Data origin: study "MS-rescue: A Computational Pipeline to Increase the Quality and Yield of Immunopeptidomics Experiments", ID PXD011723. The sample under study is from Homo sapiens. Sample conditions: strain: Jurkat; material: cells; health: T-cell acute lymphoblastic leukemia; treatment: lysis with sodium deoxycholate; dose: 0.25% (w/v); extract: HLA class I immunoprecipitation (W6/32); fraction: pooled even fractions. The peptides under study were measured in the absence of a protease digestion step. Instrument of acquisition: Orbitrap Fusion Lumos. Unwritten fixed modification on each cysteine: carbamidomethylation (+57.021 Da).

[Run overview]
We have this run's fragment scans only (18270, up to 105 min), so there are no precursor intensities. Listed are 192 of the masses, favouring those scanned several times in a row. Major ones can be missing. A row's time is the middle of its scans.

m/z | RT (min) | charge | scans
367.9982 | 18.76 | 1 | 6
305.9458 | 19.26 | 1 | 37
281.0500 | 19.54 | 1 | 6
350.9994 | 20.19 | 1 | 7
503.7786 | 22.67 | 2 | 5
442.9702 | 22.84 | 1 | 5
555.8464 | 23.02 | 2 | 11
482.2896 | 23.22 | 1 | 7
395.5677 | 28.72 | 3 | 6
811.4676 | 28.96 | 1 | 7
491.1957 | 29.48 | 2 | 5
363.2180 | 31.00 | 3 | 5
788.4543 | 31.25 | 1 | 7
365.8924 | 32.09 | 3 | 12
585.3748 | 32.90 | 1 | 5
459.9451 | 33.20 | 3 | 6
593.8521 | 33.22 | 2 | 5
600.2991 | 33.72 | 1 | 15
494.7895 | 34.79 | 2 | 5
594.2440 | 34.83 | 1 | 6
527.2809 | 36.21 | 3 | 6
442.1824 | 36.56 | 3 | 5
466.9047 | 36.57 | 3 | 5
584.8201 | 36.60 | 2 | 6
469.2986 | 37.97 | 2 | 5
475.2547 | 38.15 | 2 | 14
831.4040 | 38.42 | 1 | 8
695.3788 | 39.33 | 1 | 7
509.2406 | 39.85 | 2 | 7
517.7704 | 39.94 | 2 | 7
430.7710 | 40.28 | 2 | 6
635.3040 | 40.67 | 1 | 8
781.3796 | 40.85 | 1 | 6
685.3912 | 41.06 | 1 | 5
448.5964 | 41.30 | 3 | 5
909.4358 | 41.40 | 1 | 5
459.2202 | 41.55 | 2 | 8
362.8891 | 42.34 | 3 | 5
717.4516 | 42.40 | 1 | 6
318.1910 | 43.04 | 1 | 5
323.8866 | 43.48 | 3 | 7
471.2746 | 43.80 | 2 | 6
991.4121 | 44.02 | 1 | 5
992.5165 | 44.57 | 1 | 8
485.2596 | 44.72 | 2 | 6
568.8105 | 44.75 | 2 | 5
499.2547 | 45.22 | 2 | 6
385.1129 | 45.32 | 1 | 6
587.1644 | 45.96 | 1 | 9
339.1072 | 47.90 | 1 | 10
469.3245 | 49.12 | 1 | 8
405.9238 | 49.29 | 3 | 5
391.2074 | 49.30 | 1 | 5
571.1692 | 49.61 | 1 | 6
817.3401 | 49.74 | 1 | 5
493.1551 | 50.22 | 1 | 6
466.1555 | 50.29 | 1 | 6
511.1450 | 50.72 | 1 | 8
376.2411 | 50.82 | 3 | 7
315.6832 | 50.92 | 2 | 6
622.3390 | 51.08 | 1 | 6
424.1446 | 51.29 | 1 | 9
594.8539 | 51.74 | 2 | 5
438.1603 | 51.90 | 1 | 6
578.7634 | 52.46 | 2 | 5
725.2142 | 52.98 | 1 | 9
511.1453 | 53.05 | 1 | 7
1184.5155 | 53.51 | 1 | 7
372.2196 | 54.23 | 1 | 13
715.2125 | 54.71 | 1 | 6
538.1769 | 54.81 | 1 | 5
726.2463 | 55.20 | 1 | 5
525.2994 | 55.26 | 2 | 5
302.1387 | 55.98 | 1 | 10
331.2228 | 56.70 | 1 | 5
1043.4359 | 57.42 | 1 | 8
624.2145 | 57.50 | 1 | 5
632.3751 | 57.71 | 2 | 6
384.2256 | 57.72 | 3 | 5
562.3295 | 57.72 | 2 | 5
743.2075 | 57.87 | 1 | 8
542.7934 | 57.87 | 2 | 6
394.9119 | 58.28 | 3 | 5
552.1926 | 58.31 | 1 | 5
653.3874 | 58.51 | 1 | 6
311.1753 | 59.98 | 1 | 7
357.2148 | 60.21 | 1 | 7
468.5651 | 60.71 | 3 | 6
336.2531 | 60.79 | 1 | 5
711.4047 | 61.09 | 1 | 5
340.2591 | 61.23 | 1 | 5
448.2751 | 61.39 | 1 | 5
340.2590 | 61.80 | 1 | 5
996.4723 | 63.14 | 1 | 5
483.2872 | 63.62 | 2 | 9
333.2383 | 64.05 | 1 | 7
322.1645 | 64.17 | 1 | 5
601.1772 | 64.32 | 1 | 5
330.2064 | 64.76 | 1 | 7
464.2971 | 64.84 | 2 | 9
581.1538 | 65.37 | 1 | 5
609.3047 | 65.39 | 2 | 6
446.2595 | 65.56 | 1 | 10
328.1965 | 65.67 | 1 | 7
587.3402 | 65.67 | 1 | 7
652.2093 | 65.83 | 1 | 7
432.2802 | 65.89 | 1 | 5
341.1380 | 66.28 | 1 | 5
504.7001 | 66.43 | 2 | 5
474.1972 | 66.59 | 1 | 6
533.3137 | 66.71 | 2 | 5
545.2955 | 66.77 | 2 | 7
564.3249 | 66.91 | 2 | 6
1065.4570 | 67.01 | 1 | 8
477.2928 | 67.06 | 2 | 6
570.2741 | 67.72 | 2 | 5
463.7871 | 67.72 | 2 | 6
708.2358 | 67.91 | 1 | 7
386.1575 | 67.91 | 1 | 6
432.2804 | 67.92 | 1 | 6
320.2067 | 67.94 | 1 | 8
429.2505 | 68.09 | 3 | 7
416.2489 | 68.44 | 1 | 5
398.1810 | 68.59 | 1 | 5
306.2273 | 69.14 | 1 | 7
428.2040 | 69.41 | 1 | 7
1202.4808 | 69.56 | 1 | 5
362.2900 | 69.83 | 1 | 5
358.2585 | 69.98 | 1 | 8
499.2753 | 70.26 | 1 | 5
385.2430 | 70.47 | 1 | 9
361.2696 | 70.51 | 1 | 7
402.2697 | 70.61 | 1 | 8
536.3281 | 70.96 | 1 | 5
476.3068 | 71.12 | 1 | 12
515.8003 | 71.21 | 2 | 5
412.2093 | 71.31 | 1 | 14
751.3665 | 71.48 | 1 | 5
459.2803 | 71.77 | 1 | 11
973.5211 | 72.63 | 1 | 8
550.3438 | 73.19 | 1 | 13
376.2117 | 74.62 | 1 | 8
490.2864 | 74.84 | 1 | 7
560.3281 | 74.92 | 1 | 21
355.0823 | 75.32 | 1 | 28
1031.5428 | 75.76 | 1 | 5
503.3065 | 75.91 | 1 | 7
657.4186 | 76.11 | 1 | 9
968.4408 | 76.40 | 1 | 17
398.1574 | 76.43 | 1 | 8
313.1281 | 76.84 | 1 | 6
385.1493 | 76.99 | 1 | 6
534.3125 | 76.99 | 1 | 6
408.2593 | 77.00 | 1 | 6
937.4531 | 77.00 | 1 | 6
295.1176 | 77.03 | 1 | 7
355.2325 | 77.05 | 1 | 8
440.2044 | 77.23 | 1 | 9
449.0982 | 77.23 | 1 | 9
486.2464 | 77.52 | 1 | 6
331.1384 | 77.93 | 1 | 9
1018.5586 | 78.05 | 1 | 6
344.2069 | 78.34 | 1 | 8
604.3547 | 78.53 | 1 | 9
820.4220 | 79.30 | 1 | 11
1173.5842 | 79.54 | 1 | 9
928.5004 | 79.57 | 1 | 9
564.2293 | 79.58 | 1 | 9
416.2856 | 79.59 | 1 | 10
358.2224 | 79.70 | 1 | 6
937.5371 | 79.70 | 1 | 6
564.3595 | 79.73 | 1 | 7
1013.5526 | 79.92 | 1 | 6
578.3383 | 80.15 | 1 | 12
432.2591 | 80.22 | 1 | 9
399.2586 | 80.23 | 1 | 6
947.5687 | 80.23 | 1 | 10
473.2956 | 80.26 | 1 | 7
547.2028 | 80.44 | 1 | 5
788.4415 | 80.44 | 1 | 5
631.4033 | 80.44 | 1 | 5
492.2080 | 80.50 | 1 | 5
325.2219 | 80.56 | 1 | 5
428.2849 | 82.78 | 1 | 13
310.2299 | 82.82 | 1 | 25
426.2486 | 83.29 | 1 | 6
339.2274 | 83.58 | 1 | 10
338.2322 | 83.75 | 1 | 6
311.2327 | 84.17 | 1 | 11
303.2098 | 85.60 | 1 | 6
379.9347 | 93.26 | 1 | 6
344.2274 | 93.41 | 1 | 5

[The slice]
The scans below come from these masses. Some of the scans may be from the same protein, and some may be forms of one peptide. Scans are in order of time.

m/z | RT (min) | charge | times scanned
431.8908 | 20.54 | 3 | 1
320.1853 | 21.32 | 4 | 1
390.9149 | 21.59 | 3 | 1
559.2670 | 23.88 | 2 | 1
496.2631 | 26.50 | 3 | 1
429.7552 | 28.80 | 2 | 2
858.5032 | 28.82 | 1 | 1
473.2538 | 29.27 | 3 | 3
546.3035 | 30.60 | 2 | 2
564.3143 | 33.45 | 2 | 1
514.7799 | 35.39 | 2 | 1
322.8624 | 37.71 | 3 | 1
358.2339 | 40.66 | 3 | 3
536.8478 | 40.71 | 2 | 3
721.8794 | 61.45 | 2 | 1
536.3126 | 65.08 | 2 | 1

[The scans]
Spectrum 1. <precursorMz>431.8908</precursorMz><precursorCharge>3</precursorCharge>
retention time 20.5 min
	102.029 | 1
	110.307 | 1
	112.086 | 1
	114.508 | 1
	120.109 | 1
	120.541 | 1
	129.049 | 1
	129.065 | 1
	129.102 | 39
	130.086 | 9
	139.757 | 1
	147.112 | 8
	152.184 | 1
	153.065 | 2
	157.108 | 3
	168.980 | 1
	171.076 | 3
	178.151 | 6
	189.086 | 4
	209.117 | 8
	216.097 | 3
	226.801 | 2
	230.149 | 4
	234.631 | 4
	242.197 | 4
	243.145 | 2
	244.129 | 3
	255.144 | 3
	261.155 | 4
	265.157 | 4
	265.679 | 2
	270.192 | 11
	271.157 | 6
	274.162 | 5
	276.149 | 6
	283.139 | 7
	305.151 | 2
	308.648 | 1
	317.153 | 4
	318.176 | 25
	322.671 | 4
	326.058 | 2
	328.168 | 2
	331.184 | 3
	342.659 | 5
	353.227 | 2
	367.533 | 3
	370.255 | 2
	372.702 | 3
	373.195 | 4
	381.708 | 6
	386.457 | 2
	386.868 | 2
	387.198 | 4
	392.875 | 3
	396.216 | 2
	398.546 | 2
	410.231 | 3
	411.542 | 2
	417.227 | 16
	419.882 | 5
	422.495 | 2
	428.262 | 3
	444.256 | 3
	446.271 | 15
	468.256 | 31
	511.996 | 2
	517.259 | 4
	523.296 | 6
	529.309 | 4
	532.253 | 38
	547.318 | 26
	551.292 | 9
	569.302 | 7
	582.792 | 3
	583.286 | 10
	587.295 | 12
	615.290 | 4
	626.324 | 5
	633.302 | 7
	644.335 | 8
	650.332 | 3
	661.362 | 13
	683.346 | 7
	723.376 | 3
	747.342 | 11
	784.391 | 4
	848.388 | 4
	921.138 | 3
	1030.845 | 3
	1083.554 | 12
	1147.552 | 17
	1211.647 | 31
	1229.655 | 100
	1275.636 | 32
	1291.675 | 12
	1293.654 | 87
Ions assigned:
imm. R-NH3: 112.086
y1-H2O: 129.102
y1-NH3: 130.086
y1: 147.112
b3++: 209.117
a2: 242.197
y2-H2O: 243.145
y2-NH3: 244.129
y2: 261.155
y5-H2O++: 265.157
b2: 270.192
y5++: 274.162
b5++: 317.153
y3: 318.176
y6-NH3++: 322.671
y6++: 331.184
b3-CH4SO: 353.227
y7-H2O++: 372.702
y7-NH3++: 373.195
y7++: 381.708
b3: 417.227
y4-H2O: 428.262
y4: 446.271
b4-CH4SO: 468.256
b9++: 517.259
y5-H2O: 529.309
b4: 532.253
y5: 547.318
b5-CH4SO: 569.302
b5-H2O: 615.290
b5: 633.302
y6-NH3: 644.335
y6: 661.362
b6-CH4SO: 683.346
b6: 747.342
b7-CH4SO: 784.391
b7: 848.388
b10-CH4SO: 1083.554
b10: 1147.552
precursor: 1293.654
Candidate: RLM(+15.99)DTNTKGNK
ID confidence: confident, 99%

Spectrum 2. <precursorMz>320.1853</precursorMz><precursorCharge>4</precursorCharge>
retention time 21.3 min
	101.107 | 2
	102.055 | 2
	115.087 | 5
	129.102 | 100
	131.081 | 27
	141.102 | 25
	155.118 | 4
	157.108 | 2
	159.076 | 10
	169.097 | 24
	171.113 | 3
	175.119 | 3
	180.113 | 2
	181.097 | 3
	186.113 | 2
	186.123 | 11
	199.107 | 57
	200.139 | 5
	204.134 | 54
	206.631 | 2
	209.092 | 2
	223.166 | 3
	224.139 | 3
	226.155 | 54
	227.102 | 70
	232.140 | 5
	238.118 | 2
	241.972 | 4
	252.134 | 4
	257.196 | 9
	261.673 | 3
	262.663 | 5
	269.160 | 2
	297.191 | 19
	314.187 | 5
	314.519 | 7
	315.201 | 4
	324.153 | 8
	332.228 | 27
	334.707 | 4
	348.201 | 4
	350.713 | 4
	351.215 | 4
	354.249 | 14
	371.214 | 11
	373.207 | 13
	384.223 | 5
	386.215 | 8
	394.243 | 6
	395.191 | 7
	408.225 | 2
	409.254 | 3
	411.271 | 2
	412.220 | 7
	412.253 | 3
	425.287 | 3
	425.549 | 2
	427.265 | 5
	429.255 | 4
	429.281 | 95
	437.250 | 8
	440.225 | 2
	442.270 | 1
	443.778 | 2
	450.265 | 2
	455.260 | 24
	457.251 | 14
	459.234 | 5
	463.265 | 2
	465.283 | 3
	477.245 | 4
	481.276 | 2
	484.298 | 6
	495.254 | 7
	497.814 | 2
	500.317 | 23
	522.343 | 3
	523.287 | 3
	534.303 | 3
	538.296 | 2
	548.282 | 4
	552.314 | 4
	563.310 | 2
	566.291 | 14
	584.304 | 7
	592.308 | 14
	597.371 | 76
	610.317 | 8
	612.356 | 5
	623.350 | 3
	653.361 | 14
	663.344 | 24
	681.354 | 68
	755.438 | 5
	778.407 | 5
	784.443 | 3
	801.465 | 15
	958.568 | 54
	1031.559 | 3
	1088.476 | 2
Ions assigned:
imm. K: 101.107
imm. E: 102.055
internal SA-CO: 131.081
internal PA-CO: 141.102
internal SA: 159.076
internal PA: 169.097
y2-H2O: 186.123
a2: 199.107
internal AK: 200.139
y2: 204.134
y4-NH3++: 206.631
b2-H2O: 209.092
internal PK: 226.155
b2: 227.102
internal KK: 257.196
internal PAK: 297.191
y3-NH3: 315.201
b3: 324.153
y3: 332.228
y7++: 334.707
y11+++: 351.215
internal PKK: 354.249
internal PAKS: 384.223
internal PAPK: 394.243
b4: 395.191
y4-H2O: 411.271
y4-NH3: 412.253
internal APKK: 425.287
y4: 429.281
y9++: 442.270
internal PAKSA: 455.260
y5: 500.317
b5: 523.287
internal PAKSAP: 552.314
b6-H2O: 592.308
y6: 597.371
b6: 610.317
a7: 653.361
b7-H2O: 663.344
b7: 681.354
y8: 755.438
b8: 778.407
Candidate: PEPAKSAPAPKKG
ID confidence: confident, 99%

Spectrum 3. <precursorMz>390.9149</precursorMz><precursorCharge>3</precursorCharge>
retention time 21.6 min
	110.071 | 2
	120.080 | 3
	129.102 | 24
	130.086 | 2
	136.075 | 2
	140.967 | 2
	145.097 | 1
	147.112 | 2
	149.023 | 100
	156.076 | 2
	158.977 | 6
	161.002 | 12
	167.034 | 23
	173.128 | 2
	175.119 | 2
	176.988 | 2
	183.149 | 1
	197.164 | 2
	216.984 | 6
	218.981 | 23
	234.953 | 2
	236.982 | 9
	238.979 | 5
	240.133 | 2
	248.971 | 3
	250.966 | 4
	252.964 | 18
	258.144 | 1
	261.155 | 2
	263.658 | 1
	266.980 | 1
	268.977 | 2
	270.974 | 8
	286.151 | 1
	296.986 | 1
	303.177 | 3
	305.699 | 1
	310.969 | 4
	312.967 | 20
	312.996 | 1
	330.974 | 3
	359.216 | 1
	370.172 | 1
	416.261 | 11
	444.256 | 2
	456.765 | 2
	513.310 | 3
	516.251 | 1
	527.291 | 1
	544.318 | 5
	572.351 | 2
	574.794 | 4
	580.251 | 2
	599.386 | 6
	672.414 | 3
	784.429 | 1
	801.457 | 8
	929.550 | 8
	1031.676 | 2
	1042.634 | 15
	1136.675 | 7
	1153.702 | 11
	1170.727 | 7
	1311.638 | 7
Ions assigned:
y1: 175.119
y2-NH3: 286.151
y2: 303.177
b5-NH3++: 305.699
y3: 416.261
y7-NH3++: 456.765
y8-NH3++: 513.310
y4-NH3: 527.291
y4: 544.318
y5: 672.414
y6-NH3: 784.429
y6: 801.457
y7: 929.550
y8: 1042.634
precursor: 1170.727
Candidate: KLKEKQIQR
ID confidence: confident, 99%

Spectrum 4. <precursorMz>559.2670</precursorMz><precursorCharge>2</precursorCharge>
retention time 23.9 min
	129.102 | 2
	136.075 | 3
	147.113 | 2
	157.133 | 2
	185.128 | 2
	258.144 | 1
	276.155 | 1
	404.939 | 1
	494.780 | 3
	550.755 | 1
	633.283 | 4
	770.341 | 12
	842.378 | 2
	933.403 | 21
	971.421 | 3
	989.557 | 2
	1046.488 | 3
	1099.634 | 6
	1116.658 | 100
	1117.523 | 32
Ions assigned:
y1-H2O: 129.102
imm. Y: 136.075
y1: 147.113
a2: 157.133
b2: 185.128
y2-H2O: 258.144
y2: 276.155
precursor-NH3++: 550.755
y5: 633.283
y6: 770.341
b7: 842.378
y7: 933.403
b8: 971.421
y8: 1046.488
precursor: 1117.523
Candidate: ALYHNNEEK
ID confidence: confident, 99%

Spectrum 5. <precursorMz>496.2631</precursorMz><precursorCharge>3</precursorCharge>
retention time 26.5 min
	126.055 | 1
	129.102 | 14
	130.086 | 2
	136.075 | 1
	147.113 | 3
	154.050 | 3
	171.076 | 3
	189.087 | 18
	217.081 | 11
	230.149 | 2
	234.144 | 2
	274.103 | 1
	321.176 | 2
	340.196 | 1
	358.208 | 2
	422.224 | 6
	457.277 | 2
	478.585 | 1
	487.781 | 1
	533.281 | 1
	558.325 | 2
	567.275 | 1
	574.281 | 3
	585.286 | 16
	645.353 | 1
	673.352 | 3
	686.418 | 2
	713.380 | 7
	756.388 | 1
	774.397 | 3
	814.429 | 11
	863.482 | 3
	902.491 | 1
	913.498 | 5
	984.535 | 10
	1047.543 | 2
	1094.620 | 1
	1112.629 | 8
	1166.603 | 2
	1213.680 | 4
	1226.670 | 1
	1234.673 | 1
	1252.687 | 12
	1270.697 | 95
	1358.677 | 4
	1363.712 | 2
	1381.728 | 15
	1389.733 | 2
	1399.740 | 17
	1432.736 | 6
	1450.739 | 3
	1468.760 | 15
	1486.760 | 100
Ions assigned:
y1-H2O: 129.102
y1-NH3: 130.086
imm. Y: 136.075
y1: 147.113
a2: 189.087
b2: 217.081
internal TK: 230.149
y2: 234.144
b3: 274.103
y3: 321.176
internal GTKA: 358.208
y4: 422.224
b10++: 533.281
y5-H2O: 567.275
b6: 574.281
y5: 585.286
a7: 645.353
b7: 673.352
y6: 713.380
b8-H2O: 756.388
b8: 774.397
y7: 814.429
b9: 902.491
y8: 913.498
y9: 984.535
b10-H2O: 1047.543
y10-H2O: 1094.620
y10: 1112.629
b11: 1166.603
y11: 1213.680
y12-H2O: 1252.687
y12: 1270.697
y13-H2O: 1381.728
y13: 1399.740
Candidate: SEGTKAVTKYTSSK
ID confidence: confident, 99%

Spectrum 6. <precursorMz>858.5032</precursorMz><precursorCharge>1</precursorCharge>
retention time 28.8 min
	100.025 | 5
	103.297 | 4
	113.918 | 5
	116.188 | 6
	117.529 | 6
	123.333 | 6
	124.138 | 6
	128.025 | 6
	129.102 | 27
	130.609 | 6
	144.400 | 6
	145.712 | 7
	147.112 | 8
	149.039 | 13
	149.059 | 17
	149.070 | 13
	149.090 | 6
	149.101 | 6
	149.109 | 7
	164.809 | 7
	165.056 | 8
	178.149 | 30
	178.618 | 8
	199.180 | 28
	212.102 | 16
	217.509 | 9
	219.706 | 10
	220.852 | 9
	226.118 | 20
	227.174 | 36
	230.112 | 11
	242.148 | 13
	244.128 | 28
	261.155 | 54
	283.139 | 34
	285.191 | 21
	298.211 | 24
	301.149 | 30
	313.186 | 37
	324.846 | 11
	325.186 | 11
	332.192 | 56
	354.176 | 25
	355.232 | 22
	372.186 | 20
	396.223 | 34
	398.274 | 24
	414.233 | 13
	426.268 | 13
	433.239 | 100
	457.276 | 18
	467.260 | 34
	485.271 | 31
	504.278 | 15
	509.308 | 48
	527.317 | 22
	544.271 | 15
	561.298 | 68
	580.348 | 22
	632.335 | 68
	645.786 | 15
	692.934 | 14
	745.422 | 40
Ions assigned:
y1-H2O: 129.102
y1: 147.112
a2: 199.180
internal GAT-H2O: 212.102
internal ATA-H2O: 226.118
b2: 227.174
internal GAT: 230.112
internal LAG: 242.148
internal ATA: 244.128
y2: 261.155
b3: 298.211
internal AGAT: 301.149
internal LAGA: 313.186
y3: 332.192
b4: 355.232
a5: 398.274
b5: 426.268
y4: 433.239
y5: 504.278
b6-H2O: 509.308
b6: 527.317
y6-NH3: 544.271
y6: 561.298
b7-H2O: 580.348
y7: 632.335
y8: 745.422
Candidate: ILAGATANK
ID confidence: confident, 99%

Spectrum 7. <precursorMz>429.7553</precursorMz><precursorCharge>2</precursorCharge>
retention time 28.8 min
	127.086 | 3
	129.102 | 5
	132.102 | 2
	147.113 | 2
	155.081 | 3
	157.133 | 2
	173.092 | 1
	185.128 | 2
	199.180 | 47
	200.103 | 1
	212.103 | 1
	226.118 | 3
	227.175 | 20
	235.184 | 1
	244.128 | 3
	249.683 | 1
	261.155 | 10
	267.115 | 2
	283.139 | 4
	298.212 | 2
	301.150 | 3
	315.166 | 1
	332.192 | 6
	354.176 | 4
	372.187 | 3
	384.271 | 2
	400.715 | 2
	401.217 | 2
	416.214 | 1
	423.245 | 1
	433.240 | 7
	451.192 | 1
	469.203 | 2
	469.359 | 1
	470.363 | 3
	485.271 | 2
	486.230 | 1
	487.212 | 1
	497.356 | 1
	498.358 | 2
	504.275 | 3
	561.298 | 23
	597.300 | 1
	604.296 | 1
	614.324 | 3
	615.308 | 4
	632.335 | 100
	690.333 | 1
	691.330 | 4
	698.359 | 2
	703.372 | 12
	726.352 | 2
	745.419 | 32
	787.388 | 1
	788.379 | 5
Same neutral mass as scan 6, in a different charge state and at about the same time. Shared peaks include that scan's y1, y2, y3, y4, y5, y6, y7 and y8.
Ions assigned:
y1-H2O: 129.102
y1: 147.113
internal AT-H2O: 155.081
internal LA-CO: 157.133
internal AT: 173.092
internal LA: 185.128
a2: 199.180
internal AGA: 200.103
b2: 227.175
y2-NH3: 244.128
y2: 261.155
b3: 298.212
internal AGAT: 301.150
y3-NH3: 315.166
y3: 332.192
y4-NH3: 416.214
y4: 433.240
y5: 504.275
y6: 561.298
y7-H2O: 614.324
y7-NH3: 615.308
y7: 632.335
y8: 745.419
Candidate: ILAGATANK
ID confidence: confident, 99%

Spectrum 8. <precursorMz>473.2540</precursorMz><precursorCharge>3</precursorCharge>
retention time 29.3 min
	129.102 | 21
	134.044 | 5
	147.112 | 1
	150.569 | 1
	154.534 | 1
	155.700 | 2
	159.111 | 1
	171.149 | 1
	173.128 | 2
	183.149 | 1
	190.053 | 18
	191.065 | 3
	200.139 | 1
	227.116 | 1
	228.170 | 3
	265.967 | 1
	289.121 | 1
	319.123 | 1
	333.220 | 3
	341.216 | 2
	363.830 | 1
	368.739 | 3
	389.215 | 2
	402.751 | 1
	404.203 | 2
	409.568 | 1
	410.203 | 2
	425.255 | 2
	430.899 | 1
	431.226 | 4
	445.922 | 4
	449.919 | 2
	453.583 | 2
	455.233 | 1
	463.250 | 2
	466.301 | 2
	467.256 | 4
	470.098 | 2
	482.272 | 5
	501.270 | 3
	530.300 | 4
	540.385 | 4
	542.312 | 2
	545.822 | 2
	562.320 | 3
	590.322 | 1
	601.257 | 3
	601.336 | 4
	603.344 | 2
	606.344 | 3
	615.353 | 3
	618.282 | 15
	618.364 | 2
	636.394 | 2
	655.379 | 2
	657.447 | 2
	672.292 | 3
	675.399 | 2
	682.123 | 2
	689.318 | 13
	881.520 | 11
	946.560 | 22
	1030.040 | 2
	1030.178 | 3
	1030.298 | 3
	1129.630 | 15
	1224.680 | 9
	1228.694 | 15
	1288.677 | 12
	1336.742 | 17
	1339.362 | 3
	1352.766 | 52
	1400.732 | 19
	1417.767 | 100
Ions assigned:
y1: 134.044
b1: 190.053
y2: 191.065
b2: 289.121
y3: 319.123
b4-CH4SO: 466.301
y10++: 501.270
b4: 530.300
y6-NH3: 601.257
b5: 601.336
y12-NH3++: 606.344
y6: 618.282
y7-NH3: 672.292
y7: 689.318
y11: 1129.630
y12: 1228.694
Candidate: (+42.01)-M(+15.99)VKLAKAGKNQGD
ID confidence: confident, 99%

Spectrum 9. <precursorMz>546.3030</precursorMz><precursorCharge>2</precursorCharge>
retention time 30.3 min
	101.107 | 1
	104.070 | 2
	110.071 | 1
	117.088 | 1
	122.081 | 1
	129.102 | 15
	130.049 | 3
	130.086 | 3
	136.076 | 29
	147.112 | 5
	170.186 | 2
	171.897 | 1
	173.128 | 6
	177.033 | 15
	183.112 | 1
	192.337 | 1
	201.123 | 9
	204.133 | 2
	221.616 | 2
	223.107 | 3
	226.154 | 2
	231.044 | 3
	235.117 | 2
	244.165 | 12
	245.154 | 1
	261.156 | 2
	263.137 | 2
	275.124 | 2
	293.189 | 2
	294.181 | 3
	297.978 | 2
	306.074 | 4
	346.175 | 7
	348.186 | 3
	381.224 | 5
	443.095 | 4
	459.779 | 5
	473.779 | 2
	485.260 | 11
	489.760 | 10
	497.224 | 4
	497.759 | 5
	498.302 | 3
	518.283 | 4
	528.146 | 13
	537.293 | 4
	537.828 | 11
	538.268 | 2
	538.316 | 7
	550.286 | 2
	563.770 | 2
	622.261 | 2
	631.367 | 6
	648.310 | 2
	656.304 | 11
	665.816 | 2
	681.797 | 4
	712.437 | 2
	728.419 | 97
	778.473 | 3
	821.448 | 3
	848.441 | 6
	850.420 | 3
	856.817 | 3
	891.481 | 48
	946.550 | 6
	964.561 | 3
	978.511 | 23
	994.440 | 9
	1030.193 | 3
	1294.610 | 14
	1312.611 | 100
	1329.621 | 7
Ions assigned:
imm. K: 101.107
imm. H: 110.071
y1-H2O: 129.102
y1-NH3: 130.086
imm. Y: 136.076
y1: 147.112
a2: 173.128
b2-H2O: 183.112
b2: 201.123
y2-H2O: 226.154
internal HP: 235.117
y2: 244.165
internal HH: 275.124
b3-H2O: 346.175
y3: 381.224
internal PLHH: 485.260
y8++: 489.760
y4: 518.283
precursor-H2O++: 537.293
y5: 631.367
y6: 728.419
b7: 848.441
y7: 891.481
y8: 978.511
Candidate: ISYPLHHPK
ID confidence: confident, 99%

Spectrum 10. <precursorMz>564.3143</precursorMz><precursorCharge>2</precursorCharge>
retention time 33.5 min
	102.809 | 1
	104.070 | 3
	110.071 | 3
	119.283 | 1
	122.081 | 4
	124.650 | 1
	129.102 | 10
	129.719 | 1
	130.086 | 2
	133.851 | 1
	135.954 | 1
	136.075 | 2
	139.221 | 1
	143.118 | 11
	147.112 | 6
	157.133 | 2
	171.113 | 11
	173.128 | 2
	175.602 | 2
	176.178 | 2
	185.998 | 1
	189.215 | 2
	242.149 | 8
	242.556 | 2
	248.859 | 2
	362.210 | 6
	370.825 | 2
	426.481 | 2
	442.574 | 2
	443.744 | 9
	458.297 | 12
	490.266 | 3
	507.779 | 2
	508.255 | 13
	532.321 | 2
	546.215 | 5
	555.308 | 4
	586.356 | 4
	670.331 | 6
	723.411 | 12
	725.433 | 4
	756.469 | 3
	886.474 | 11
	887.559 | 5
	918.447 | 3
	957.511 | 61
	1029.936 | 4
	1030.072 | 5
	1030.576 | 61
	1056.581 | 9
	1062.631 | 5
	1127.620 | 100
Ions assigned:
imm. H: 110.071
y1-H2O: 129.102
y1-NH3: 130.086
imm. Y: 136.075
a2: 143.118
y1: 147.112
b2: 171.113
b3: 242.149
y6++: 362.210
y7++: 443.744
y4: 458.297
precursor-H2O++: 555.308
y5: 586.356
b6: 670.331
y6: 723.411
y7: 886.474
y8: 957.511
y9: 1056.581
precursor: 1127.620
Candidate: AVAYHQPTLK
ID confidence: confident, 99%

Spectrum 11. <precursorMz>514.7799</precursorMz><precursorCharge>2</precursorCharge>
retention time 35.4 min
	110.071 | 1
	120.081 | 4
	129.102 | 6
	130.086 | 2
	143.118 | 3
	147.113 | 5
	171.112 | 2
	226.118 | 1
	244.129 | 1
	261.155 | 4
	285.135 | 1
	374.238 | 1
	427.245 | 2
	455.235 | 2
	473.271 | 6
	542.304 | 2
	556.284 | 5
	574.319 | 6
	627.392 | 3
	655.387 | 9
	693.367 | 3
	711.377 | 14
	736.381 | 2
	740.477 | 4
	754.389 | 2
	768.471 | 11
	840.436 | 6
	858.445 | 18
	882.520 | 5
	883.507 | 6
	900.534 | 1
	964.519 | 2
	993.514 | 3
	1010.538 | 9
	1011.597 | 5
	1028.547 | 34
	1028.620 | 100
Ions assigned:
imm. H: 110.071
imm. F: 120.081
y1-H2O: 129.102
y1-NH3: 130.086
a2: 143.118
y1: 147.113
b2: 171.112
a4: 427.245
b4: 455.235
y4: 473.271
b5: 556.284
y5: 574.319
y6-H2O: 693.367
y6: 711.377
b7-H2O: 736.381
b7: 754.389
y7-H2O: 840.436
y7: 858.445
precursor: 1028.547
Candidate: GLFHTPTQK
ID confidence: confident, 99%

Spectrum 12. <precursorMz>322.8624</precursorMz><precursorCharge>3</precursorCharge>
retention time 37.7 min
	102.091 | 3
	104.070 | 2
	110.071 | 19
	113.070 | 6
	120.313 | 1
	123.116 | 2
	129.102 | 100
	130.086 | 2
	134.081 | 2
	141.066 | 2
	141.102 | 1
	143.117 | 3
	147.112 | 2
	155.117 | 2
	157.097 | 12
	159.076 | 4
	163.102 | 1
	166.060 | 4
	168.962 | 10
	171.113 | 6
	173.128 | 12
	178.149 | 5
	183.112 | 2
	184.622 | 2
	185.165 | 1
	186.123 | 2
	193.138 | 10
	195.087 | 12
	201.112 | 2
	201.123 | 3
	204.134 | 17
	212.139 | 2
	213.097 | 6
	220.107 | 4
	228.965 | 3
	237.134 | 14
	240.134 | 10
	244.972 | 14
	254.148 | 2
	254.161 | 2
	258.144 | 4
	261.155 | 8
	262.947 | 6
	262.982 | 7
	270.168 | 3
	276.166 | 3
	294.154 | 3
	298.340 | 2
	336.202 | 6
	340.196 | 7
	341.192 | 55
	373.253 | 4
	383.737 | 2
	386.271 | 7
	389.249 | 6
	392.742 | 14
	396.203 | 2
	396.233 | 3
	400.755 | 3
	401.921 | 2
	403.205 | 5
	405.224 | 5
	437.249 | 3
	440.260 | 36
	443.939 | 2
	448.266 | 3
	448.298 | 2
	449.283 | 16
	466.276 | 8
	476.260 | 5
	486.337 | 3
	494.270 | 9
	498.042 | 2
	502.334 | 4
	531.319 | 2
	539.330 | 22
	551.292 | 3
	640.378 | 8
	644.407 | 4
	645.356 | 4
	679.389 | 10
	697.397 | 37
Ions assigned:
imm. H: 110.071
a2: 129.102
y1-NH3: 130.086
internal GT-H2O: 141.066
internal LG-CO: 143.117
y1: 147.112
b2: 157.097
internal GT: 159.076
internal LG: 171.113
internal TV-CO: 173.128
internal TV-H2O: 183.112
y2-H2O: 186.123
internal HG: 195.087
internal TV: 201.123
y2: 204.134
internal VH: 237.134
internal GTV-H2O: 240.134
internal GTV: 258.144
y5++: 270.168
internal VHG: 294.154
internal VVH: 336.202
y7-H2O++: 340.196
y3: 341.192
internal TVVH: 437.249
y4: 440.260
y5: 539.330
y6: 640.378
y7-H2O: 679.389
y7: 697.397
Candidate: GVLGTVVHGK
ID confidence: confident, 99%
Looks chimeric with: APRAALTRL (3+), giving y3 389.249, b4 396.233, y4 502.334, y6 644.407

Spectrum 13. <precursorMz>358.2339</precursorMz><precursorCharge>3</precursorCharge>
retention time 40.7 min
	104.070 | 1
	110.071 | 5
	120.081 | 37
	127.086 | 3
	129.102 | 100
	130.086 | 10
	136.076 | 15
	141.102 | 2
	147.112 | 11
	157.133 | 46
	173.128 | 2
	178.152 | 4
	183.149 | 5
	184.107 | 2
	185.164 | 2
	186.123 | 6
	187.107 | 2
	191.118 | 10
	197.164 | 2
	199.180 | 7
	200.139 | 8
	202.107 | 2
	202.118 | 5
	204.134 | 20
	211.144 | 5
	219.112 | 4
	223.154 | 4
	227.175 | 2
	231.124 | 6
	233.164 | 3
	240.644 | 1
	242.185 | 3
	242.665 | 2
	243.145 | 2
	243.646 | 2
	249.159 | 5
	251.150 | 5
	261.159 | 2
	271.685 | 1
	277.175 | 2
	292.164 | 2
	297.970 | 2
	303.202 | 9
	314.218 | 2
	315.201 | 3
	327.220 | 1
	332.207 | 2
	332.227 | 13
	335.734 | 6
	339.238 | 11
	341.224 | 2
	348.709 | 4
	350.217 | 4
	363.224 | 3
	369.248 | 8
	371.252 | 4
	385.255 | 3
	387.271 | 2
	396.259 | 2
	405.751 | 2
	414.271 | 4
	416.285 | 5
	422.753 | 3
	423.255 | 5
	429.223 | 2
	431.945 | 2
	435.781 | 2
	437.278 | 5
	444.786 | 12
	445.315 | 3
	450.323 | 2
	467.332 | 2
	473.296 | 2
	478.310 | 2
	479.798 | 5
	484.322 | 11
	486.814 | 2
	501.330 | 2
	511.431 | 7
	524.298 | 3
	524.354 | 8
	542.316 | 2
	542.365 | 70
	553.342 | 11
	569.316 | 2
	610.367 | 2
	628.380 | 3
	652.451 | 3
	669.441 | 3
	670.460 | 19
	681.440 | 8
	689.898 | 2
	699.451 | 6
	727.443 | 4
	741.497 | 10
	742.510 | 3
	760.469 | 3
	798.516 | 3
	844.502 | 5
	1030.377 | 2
Ions assigned:
imm. F: 120.081
y1-H2O: 129.102
y1-NH3: 130.086
y1: 147.112
a2: 157.133
y2-H2O: 186.123
y2-NH3: 187.107
y2: 204.134
y5++: 271.685
y3-H2O: 314.218
y3-NH3: 315.201
y6-NH3++: 327.220
y3: 332.227
y6++: 335.734
internal KPL: 339.238
y7++: 371.252
internal PLKG: 396.259
y8++: 444.786
y4: 445.315
internal KPLK: 467.332
y9++: 501.330
y5: 542.365
b6-H2O: 610.367
b6: 628.380
y6: 670.460
y7: 741.497
Candidate: ALFAKPLKGK
ID confidence: confident, 99%

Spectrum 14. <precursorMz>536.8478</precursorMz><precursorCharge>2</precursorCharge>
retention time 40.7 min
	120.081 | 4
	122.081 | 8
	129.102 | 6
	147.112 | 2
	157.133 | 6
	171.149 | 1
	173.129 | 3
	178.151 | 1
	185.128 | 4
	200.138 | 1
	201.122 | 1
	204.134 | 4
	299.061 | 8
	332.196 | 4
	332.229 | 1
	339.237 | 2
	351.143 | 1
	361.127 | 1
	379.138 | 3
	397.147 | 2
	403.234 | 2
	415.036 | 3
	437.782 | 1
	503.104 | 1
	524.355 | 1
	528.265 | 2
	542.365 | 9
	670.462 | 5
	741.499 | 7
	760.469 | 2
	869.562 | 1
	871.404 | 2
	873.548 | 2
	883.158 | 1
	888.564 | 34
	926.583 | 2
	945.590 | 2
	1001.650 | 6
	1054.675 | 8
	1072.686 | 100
The same neutral mass as scan 13, in a different charge state and at about the same time. The peaks in common include scan 13's y1, y2, y3, y5, y6 and y7.
Ions assigned:
imm. F: 120.081
y1-H2O: 129.102
y1: 147.112
a2: 157.133
b2: 185.128
y2: 204.134
b3: 332.196
y3: 332.229
internal KPL: 339.237
b4: 403.234
y5: 542.365
y6: 670.462
y7: 741.499
b8: 869.562
y8: 888.564
b9: 926.583
y9: 1001.650
precursor: 1072.686
Candidate: ALFAKPLKGK
ID confidence: confident, 99%

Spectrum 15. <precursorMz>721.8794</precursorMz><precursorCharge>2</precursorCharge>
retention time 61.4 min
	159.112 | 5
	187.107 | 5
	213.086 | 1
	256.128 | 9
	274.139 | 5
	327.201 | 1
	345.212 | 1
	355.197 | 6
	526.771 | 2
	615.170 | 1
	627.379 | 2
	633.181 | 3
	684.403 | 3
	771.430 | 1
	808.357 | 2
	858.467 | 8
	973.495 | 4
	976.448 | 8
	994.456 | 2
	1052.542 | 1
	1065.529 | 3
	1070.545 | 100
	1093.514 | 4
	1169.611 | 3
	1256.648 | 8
Ions assigned:
a2: 159.112
b2: 187.107
internal PD: 213.086
b3-H2O: 256.128
b3: 274.139
b4-H2O: 355.197
y10-H2O++: 526.771
y5: 627.379
y6: 684.403
y7: 771.430
y8: 858.467
y9: 973.495
y10-H2O: 1052.542
y10: 1070.545
y11: 1169.611
y12: 1256.648
Candidate: SVSVPDSSGPERIL
ID confidence: confident, 99%

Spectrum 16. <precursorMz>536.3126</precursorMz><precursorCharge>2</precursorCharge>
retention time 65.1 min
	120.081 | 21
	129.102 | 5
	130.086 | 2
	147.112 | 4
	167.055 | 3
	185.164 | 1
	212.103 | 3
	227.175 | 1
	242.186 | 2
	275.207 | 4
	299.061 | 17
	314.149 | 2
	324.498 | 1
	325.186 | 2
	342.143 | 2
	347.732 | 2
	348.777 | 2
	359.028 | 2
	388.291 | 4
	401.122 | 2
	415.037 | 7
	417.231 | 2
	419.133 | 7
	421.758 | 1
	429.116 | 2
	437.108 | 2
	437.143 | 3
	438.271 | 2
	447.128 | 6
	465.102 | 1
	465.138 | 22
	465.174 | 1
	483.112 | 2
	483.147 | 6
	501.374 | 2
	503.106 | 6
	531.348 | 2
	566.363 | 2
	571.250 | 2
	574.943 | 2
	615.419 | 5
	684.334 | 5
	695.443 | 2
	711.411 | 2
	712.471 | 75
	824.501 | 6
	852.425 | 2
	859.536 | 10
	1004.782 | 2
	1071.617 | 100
Ions assigned:
imm. F: 120.081
y1-H2O: 129.102
y1-NH3: 130.086
y1: 147.112
y2: 275.207
internal PNI: 325.186
b3-H2O: 342.143
y3: 388.291
y7-NH3++: 421.758
internal PNIL: 438.271
y4: 501.374
internal PNILK: 566.363
b5: 571.250
y5: 615.419
b6: 684.334
y6-NH3: 695.443
y6: 712.471
y7: 859.536
precursor: 1071.617
Candidate: (-17.03)-QTFPNILKK
ID confidence: confident, 99%

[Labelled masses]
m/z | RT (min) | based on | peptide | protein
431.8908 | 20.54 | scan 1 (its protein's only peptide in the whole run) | RLM(+15.99)DTNTKGNK | MTOR (rests on one peptide)
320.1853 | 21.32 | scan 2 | PEPAKSAPAPKKG | H2BC4 (or a close relative)
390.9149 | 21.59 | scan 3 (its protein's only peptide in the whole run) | KLKEKQIQR | NUB1 (rests on one peptide)
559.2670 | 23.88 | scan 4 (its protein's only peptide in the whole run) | ALYHNNEEK | SPRYD7 (rests on one peptide)
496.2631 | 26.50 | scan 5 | SEGTKAVTKYTSSK | H2BC4 (or a close relative)
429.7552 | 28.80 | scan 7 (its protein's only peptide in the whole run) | ILAGATANK | PNKD (rests on one peptide)
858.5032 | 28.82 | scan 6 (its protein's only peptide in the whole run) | ILAGATANK | PNKD (rests on one peptide)
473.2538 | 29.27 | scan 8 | (+42.01)-M(+15.99)VKLAKAGKNQGD | NCL
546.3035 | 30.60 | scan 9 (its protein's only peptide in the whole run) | ISYPLHHPK | TEX30 (rests on one peptide)
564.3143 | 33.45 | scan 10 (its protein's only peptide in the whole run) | AVAYHQPTLK | TRPV2 (rests on one peptide)
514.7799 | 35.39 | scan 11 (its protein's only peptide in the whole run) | GLFHTPTQK | PELI2 (rests on one peptide)
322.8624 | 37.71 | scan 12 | GVLGTVVHGK | MTCH2
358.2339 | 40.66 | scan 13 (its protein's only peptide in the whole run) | ALFAKPLKGK | SDE2 (rests on one peptide)
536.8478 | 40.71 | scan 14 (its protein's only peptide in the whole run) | ALFAKPLKGK | SDE2 (rests on one peptide)
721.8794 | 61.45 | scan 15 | SVSVPDSSGPERIL | HNRNPK
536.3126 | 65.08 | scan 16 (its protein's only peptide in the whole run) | (-17.03)-QTFPNILKK | PLEKHM3 (rests on one peptide)

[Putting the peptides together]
- Scans 2 and 5: 2 peptides of Histone H2B type 1-C/E/F/G/I (H2BC4, P62807). These scans cover residues 2-14 and 113-126 of its 126 residues. Each could also come from a close relative.